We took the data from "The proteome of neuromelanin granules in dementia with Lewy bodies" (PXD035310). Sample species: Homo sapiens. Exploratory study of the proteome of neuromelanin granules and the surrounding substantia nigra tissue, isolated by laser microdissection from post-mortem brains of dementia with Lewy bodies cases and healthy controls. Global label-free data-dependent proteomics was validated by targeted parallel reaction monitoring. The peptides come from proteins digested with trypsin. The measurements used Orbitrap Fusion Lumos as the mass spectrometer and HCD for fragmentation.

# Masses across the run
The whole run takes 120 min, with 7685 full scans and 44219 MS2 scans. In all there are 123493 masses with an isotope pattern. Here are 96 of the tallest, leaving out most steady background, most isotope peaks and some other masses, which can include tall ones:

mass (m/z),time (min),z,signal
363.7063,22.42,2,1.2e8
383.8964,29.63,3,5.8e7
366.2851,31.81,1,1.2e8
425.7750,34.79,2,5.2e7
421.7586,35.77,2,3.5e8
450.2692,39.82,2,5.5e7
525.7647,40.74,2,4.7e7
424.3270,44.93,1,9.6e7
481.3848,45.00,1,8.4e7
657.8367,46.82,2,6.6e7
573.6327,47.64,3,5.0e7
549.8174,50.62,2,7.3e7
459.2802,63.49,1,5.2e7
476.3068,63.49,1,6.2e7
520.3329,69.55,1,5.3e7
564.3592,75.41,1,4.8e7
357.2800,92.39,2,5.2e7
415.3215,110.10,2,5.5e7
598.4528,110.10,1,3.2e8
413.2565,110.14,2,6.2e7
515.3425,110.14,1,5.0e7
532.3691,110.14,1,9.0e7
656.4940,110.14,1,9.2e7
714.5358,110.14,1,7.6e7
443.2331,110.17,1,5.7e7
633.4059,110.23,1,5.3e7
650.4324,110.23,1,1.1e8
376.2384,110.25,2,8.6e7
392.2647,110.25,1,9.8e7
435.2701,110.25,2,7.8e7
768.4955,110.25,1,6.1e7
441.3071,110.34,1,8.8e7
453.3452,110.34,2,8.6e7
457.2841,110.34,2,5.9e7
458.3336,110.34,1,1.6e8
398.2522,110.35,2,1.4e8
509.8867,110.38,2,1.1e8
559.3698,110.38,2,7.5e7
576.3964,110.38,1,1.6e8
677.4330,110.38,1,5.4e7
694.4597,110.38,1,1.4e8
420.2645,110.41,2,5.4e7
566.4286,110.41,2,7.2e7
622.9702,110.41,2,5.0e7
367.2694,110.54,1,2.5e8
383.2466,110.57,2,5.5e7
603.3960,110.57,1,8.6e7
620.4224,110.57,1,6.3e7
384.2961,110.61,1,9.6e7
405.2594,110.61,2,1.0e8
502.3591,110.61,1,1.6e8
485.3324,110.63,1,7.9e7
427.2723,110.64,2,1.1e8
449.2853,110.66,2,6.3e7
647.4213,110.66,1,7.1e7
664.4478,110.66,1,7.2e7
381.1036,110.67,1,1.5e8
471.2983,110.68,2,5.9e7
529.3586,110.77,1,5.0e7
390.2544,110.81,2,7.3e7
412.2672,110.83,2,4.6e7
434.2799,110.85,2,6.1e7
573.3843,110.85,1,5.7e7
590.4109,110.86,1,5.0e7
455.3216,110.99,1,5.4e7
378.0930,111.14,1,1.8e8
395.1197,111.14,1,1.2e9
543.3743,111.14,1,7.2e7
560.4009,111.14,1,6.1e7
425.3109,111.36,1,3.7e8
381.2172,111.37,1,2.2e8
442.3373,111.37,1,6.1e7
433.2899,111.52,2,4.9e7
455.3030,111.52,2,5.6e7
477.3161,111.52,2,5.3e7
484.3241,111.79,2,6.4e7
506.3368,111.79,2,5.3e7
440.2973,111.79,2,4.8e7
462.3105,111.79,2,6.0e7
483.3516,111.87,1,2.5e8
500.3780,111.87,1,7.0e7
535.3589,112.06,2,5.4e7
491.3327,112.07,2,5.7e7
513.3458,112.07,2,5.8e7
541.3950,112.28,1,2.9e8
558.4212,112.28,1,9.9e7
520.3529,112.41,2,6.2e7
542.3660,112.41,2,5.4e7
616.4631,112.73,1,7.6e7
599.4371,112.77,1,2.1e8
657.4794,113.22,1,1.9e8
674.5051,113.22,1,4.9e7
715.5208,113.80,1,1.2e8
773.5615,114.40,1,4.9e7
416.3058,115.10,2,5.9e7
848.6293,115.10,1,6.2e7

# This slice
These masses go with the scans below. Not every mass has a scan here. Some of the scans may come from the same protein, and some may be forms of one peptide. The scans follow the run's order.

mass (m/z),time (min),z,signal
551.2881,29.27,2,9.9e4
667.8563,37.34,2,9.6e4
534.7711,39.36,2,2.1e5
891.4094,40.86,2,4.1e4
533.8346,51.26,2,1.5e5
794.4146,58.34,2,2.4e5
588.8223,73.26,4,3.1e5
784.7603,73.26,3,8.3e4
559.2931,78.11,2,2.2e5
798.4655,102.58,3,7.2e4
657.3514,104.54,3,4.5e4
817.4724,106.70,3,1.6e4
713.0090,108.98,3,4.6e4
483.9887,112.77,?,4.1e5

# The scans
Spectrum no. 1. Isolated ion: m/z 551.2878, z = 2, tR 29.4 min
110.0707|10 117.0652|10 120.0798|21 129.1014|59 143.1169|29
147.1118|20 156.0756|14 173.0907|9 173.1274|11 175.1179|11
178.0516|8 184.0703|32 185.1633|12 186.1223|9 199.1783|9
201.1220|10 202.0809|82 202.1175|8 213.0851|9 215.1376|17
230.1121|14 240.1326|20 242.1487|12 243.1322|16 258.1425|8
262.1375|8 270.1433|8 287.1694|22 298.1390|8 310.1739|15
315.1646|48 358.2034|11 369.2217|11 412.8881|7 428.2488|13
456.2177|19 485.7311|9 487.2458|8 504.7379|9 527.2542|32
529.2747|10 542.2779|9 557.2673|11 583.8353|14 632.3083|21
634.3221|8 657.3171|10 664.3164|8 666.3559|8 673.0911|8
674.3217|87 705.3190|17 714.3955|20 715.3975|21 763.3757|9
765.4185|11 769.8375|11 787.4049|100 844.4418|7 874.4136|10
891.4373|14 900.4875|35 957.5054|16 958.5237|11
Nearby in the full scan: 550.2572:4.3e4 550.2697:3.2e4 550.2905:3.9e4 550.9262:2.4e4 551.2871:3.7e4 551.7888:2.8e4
Fragment annotation: 147.1118 y1+ +K, 262.1375 y2+ +D, 456.2177 y4+ +GH, 527.2542 y5+ +A, 674.3217 y6+ +F, 787.4049 y7+ +I, 900.4875 y8+ +I, 957.5054 y9+ +G, 202.0809 b2+ +[+57.0215]-SG, 315.1646 b3+ +I, 428.2488 b4+ +I, 129.1014 y1-H2O+, 184.0703 b2-H2O+, 117.0652 a1+, 287.1694 a3+, 542.2779 parent-H2O++, 110.0707 immonium H, 120.0798 immonium F
Peptide call: [+57.0215]-SGIIFAGHDK
Confidence in the match: 90%

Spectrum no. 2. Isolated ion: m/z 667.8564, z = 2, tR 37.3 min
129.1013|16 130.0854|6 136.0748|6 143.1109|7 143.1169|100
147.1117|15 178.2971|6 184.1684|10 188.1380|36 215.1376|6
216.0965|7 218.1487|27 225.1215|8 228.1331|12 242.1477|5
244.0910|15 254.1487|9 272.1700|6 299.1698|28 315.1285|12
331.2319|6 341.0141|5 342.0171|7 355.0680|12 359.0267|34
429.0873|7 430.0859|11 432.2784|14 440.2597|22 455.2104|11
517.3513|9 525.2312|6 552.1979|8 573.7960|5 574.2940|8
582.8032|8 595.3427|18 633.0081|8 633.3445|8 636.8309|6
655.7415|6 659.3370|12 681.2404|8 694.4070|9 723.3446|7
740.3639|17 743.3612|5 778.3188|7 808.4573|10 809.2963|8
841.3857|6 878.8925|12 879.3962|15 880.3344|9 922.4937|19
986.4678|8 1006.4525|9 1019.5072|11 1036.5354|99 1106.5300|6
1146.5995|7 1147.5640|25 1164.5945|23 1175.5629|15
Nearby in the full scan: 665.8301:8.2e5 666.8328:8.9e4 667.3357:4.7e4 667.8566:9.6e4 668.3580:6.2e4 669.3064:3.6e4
Fragment annotation: 147.1117 y1+ +K, 218.1487 y2+ +A, 331.2319 y3+ +I, 432.2784 y4+ +T, 595.3427 y5+ +Y, 694.4070 y6+ +V, 808.4573 y7+ +N, 922.4937 y8+ +N, 1036.5354 y9+ +N, 1164.5945 y10+ +Q, 582.8032 y10++, 299.1698 b2+ +[+57.0215]-LQ, 740.3639 b6+, 129.1013 y1-H2O+, 130.0854 y1-NH3+, 1019.5072 y9-NH3+, 1147.5640 y10-NH3+, 573.7960 y10-H2O++, 723.3446 b6-NH3+, 986.4678 b8-H2O+, 143.1169 a1+, 659.3370 parent-NH3++, 215.1376 TI internal, 136.0748 immonium Y
Peptide call: [+57.0215]-LQNNNVYTIAK
Confidence in the match: 80%

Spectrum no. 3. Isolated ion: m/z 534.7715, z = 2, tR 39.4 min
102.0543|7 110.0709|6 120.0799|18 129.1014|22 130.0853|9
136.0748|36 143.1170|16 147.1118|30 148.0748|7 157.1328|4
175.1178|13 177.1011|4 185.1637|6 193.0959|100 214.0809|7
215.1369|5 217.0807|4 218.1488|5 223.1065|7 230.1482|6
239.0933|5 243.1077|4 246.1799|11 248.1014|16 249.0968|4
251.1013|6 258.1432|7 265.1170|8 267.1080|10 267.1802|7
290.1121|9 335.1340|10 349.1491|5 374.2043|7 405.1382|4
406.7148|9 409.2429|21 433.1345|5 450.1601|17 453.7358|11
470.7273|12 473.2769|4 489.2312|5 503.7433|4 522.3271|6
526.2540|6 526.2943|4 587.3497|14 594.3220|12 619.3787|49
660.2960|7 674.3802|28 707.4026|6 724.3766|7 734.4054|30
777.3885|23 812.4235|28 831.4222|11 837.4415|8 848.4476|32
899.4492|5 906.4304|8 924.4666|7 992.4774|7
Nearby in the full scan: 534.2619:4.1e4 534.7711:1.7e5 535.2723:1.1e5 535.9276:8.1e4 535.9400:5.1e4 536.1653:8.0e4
Fragment annotation: 147.1118 y1+ +K, 246.1799 y2+ +V, 409.2429 y3+ +Y, 522.3271 y4+ +I, 619.3787 y5+ +P, 734.4054 y6+ +D, 848.4476 y7+ +N, 335.1340 b2+ +[+57.0215]-YN, 450.1601 b3+ +D, 660.2960 b5+ +PI, 129.1014 y1-H2O+, 130.0853 y1-NH3+, 831.4222 y7-NH3+, 433.1345 b3-NH3+, 193.0959 a1+, 526.2540 parent-NH3++, 374.2043 PIY internal, 473.2769 PIYV internal, 489.2312 DPIY internal, 136.0748 immonium Y
Peptide call: [+57.0215]-YNDPIYVK
Confidence in the match: 85%

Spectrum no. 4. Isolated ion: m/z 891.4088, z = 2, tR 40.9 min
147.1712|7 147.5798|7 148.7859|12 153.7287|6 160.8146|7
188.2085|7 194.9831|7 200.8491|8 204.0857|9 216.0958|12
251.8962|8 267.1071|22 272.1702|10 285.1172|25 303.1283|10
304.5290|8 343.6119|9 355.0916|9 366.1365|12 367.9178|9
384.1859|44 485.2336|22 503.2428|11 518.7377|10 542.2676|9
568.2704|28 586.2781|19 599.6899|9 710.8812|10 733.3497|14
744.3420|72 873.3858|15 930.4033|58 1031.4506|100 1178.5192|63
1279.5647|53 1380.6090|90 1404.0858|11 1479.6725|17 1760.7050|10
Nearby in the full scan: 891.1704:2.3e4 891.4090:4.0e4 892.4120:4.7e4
Fragment annotation: 272.1702 y2+ +PR, 744.3420 y6+, 873.3858 y7+ +E, 930.4033 y8+ +G, 1031.4506 y9+ +T, 1178.5192 y10+ +F, 1279.5647 y11+ +T, 1380.6090 y12+ +T, 1479.6725 y13+ +V, 216.0958 b2+ +[+57.0215]-AS, 303.1283 b3+ +S, 503.2428 b5+ +VT, 285.1172 b3-H2O+, 384.1859 b4-H2O+, 485.2336 b5-H2O+, 586.2781 b6-H2O+, 733.3497 b7-H2O+
Peptide call: [+57.0215]-ASSVTTFTGEPNTC[+57.0215]PR
Confidence in the match: 70%

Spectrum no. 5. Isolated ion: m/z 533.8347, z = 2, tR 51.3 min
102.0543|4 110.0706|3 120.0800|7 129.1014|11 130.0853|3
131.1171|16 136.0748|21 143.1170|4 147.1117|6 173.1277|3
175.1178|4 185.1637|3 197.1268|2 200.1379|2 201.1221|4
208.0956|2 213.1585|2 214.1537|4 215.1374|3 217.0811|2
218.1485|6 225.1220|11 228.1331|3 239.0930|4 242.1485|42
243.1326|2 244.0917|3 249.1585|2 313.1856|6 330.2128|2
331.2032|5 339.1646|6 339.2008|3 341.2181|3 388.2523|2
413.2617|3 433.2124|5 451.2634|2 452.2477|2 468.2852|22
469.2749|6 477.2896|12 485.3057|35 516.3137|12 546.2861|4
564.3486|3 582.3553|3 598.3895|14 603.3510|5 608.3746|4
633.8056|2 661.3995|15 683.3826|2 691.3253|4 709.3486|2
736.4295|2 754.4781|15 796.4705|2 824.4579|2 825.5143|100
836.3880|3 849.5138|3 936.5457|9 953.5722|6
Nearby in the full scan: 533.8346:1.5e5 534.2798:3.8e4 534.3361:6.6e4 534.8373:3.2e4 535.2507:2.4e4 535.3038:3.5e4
Fragment annotation: 147.1117 y1+ +K, 218.1485 y2+ +A, 388.2523 y4+ +GI, 485.3057 y5+ +P, 598.3895 y6+ +L, 754.4781 y7+ +K[+27.9949], 825.5143 y8+ +A, 413.2617 y8++, 953.5722 y9+ +Q, 477.2896 y9++, 242.1485 b2+ +IQ, 313.1856 b3+ +A, 469.2749 b4+ +K[+27.9949], 582.3553 b5+ +L, 736.4295 b7+ +PG, 849.5138 b8+ +I, 129.1014 y1-H2O+, 130.0853 y1-NH3+, 200.1379 y2-H2O+, 201.1221 y2-NH3+, 936.5457 y9-NH3+, 225.1220 b2-NH3+, 451.2634 b4-H2O+, 452.2477 b4-NH3+, 564.3486 b5-H2O+, 661.3995 b6-H2O+, 331.2032 b6-H2O++, 214.1537 a2+, 228.1331 AK[+27.9949] internal, 339.2008 PGIA internal, 341.2181 AK[+27.9949]L internal
Peptide call: IQAK[+27.9949]LPGIAK
Confidence in the match: 90%

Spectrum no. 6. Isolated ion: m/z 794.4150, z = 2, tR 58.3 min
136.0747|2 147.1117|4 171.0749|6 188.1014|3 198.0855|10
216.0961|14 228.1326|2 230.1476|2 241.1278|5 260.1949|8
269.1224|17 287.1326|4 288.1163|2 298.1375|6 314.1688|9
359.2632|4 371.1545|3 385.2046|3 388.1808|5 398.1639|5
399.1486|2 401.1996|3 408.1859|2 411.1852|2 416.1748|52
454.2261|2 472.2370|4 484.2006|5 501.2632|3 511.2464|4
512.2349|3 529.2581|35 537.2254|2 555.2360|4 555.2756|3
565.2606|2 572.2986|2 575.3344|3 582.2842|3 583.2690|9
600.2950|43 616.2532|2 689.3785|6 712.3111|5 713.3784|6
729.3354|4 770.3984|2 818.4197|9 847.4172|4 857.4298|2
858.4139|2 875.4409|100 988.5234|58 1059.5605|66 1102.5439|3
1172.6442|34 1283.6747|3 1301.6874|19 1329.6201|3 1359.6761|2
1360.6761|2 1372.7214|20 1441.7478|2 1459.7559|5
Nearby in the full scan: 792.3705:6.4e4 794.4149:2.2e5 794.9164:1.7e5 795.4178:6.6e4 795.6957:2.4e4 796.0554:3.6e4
Fragment annotation: 147.1117 y1+ +K, 260.1949 y2+ +L, 359.2632 y3+ +V, 575.3344 y5+ +SE, 689.3785 y6+ +N, 818.4197 y7+ +E, 875.4409 y8+ +G, 988.5234 y9+ +L, 1059.5605 y10+ +A, 1172.6442 y11+ +L, 1301.6874 y12+ +E, 1372.7214 y13+ +A, 1459.7559 y14+ +S, 216.0961 b2+ +[+57.0215]-AS, 287.1326 b3+ +A, 416.1748 b4+ +E, 529.2581 b5+ +L, 600.2950 b6+ +A, 713.3784 b7+ +L, 770.3984 b8+ +G, 401.1996 y7-NH3++, 857.4298 y8-H2O+, 858.4139 y8-NH3+, 1283.6747 y12-H2O+, 1441.7478 y14-H2O+, 198.0855 b2-H2O+, 269.1224 b3-H2O+, 398.1639 b4-H2O+, 511.2464 b5-H2O+, 582.2842 b6-H2O+, 188.1014 a2+, 388.1808 a4+, 501.2632 a5+, 572.2986 a6+, 288.1163 SAE internal, 314.1688 AEL internal, 385.2046 AELA internal
Peptide call: [+57.0215]-ASAELALGENSEVLK
Confidence in the match: 40%

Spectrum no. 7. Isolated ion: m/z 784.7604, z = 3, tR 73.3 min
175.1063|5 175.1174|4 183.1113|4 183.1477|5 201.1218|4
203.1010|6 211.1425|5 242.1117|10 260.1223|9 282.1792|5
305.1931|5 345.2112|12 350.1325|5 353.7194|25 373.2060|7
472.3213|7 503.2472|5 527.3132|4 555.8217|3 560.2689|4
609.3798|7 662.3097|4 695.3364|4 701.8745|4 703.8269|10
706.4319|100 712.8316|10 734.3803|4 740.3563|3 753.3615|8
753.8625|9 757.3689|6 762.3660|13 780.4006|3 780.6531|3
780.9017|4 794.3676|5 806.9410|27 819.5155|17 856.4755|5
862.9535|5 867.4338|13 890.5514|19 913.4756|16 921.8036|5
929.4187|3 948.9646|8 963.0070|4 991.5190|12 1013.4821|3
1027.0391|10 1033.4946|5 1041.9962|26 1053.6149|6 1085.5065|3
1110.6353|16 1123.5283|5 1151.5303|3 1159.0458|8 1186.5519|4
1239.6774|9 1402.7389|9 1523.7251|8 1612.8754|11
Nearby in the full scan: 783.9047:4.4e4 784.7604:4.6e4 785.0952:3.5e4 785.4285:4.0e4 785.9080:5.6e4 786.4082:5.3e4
Fragment annotation: 862.9535 y16++, 913.4756 y17++ +T, 963.0070 y18++ +V, 991.5190 y19++ +G, 1027.0391 y20++ +A, 201.1218 b2+ +IS, 527.3132 b6+, 183.1113 b2-H2O+, 282.1792 b3-H2O+
Peptide call: ISVAGVTSSNVGYLAHAIHQVTK
Confidence in the match: 90%

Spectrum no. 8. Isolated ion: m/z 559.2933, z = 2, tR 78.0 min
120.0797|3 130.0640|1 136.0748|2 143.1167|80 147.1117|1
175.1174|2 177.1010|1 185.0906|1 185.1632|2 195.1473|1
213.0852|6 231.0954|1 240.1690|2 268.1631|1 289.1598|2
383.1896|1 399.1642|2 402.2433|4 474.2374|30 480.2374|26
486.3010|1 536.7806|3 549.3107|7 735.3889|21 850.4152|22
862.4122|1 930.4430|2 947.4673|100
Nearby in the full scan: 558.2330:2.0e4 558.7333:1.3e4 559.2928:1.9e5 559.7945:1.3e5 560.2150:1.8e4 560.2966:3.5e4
Fragment annotation: 175.1174 y1+ +R, 289.1598 y2+ +N, 402.2433 y3+ +L, 549.3107 y4+ +F, 735.3889 y5+ +W, 850.4152 y6+ +D, 947.4673 y7+ +P, 474.2374 y7++, 268.1631 b2+ +[+57.0215]-IP, 383.1896 b3+ +D, 930.4430 y7-NH3+, 143.1167 a1+, 240.1690 a2+, 185.0906 PD-CO internal, 213.0852 PD internal, 399.1642 PDW internal, 120.0797 immonium F
Peptide call: [+57.0215]-IPDWFLNR
Confidence in the match: 85%

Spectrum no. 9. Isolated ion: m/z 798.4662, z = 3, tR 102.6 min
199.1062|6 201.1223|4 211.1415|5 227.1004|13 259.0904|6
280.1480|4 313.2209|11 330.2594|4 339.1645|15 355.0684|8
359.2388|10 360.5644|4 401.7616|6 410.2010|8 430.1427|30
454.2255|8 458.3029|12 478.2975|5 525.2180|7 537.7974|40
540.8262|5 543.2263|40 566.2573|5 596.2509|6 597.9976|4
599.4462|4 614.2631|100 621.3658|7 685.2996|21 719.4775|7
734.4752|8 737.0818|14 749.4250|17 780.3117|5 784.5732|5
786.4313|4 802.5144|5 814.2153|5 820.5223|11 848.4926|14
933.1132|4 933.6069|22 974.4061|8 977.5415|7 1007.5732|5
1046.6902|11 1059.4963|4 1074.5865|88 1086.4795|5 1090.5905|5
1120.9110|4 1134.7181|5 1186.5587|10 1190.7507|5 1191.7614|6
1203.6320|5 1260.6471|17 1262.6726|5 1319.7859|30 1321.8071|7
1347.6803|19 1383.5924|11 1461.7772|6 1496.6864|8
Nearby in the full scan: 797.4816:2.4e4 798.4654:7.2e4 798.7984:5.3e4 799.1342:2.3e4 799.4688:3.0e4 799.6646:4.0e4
Fragment annotation: 359.2388 y3+ +ALR, 458.3029 y4+ +V, 621.3658 y5+ +Y, 749.4250 y6+ +Q, 848.4926 y7+ +V, 977.5415 y8+ +E, 1074.5865 y9+ +P, 537.7974 y9++, 1203.6320 y10+ +E, 1260.6471 y11+ +G, 1347.6803 y12+ +S, 313.2209 b3+ +KLA, 719.4775 b7+, 820.5223 b8+ +T, 933.6069 b9+ +L, 1046.6902 b10+ +L, 1190.7507 b12+ +SG, 1319.7859 b13+ +E, 802.5144 b8-H2O+, 401.7616 b8-H2O++, 199.1062 EP-CO internal, 201.1223 VT internal, 211.1415 PL internal, 227.1004 EP internal, 454.2255 PEVQ internal, 1191.7614 b12+ isotope
Peptide call: KLAPPLVTLLSGEPEVQYVALR
Confidence in the match: 99%

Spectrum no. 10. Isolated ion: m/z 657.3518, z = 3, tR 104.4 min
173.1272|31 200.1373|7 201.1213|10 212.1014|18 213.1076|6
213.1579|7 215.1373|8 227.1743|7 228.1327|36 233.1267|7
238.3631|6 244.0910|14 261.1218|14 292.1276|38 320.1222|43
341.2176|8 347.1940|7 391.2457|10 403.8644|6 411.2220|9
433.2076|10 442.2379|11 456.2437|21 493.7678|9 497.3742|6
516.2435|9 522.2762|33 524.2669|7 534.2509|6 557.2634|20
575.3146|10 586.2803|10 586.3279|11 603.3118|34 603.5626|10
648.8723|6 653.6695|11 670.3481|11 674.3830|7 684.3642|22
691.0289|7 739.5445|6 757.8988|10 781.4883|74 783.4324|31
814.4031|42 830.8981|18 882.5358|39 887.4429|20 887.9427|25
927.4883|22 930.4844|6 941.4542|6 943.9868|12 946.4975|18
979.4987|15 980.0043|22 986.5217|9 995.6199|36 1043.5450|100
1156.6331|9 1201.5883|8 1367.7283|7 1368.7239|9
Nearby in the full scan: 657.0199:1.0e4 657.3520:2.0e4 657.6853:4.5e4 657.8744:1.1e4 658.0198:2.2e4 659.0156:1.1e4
Fragment annotation: 442.2379 y4+, 557.2634 y5+ +D, 670.3481 y6+ +I, 783.4324 y7+ +L, 946.4975 y8+ +Y, 1043.5450 y9+ +P, 522.2762 y9++, 1156.6331 y10+ +L, 1367.7283 y12+ +PN, 684.3642 y12++, 757.8988 y13++ +F, 228.1327 b2+ +[+57.0215]-LG, 341.2176 b3+ +L, 456.2437 b4+ +D, 603.3118 b5+ +F, 814.4031 b7+ +PN, 927.4883 b8+ +L, 213.1076 y4-NH3++, 200.1373 a2+, 575.3146 a5+, 212.1014 PN internal, 227.1743 LI internal, 233.1267 PY-CO internal, 261.1218 PY internal, 433.2076 GLDF internal, 1368.7239 y12+ isotope
Peptide call: [+57.0215]-LGLDFPNLPYLIDGTHK
Confidence in the match: 70%

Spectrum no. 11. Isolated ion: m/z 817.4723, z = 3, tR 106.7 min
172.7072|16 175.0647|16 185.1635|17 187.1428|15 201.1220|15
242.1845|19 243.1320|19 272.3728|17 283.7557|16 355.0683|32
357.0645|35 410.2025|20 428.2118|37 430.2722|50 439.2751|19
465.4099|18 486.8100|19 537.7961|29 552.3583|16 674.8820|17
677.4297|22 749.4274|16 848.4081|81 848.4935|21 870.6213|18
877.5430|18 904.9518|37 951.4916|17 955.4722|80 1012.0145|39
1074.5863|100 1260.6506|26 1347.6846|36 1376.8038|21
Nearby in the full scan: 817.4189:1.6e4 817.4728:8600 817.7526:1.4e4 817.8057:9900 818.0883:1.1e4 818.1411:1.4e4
Fragment annotation: none
Peptide call: unknown

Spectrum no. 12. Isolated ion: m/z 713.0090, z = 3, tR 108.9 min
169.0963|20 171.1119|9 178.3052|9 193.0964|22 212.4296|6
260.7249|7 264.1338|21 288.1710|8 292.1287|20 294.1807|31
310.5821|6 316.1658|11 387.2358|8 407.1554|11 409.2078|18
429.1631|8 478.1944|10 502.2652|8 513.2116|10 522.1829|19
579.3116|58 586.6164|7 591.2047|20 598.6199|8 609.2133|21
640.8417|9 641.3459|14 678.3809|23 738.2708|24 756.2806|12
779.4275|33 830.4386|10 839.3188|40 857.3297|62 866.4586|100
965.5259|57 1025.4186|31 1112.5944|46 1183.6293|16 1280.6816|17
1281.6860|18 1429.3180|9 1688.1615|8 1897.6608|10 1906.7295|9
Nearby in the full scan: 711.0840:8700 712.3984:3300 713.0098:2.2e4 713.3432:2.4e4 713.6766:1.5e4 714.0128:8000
Fragment annotation: 294.1807 y2+ +FK, 409.2078 y3+ +D, 579.3116 y5+ +GI, 678.3809 y6+ +V, 779.4275 y7+ +T, 866.4586 y8+ +S, 965.5259 y9+ +V, 1112.5944 y10+ +F, 1183.6293 y11+ +A, 1280.6816 y12+ +P, 640.8417 y12++, 292.1287 b2+ +[+57.0215]-YA, 407.1554 b3+ +D, 522.1829 b4+ +D, 609.2133 b5+ +S, 756.2806 b6+ +F, 857.3297 b7+ +T, 1025.4186 b9+ +PA, 591.2047 b5-H2O+, 738.2708 b6-H2O+, 839.3188 b7-H2O+, 193.0964 a1+, 264.1338 a2+, 169.0963 PA internal, 171.1119 GI internal, 316.1658 PAF internal, 502.2652 PAFVS internal, 641.3459 y12++ isotope, 1281.6860 y12+ isotope
Peptide call: [+57.0215]-YADDSFTPAFVSTVGIDFK
Confidence in the match: 75%

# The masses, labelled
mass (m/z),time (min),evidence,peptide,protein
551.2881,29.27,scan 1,[+57.0215]-SGIIFAGHDK,LSAMP
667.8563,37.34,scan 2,[+57.0215]-LQNNNVYTIAK (uncertain),"AP2B1, if the peptide is right"
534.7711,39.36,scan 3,[+57.0215]-YNDPIYVK,AP2B1 (or a close relative)
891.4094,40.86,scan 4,[+57.0215]-ASSVTTFTGEPNTC[+57.0215]PR (uncertain),"CRIP2, if the peptide is right"
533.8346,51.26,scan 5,IQAK[+27.9949]LPGIAK,RTN3
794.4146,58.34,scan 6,[+57.0215]-ASAELALGENSEVLK (only a guess),"GOT2, if the peptide is right"
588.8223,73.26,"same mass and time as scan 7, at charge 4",ISVAGVTSSNVGYLAHAIHQVTK,GOT2
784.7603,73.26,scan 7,ISVAGVTSSNVGYLAHAIHQVTK,GOT2
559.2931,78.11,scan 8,[+57.0215]-IPDWFLNR,RPS18
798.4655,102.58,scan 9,KLAPPLVTLLSGEPEVQYVALR,AP2B1
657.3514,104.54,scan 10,[+57.0215]-LGLDFPNLPYLIDGTHK (uncertain),"GSTM2, if the peptide is right"
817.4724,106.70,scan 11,unknown,-
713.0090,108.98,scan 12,[+57.0215]-YADDSFTPAFVSTVGIDFK (uncertain),"RAB3A (or a close relative), if the peptide is right"
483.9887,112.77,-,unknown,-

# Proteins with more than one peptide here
- Scans 3 and 9: 2 peptides of AP-2 complex subunit beta (AP2B1, P63010). These scans cover residues 283-304 and 328-335 of its 937 residues. 1 of the peptides could also come from a close relative. Scan 2 may belong here too.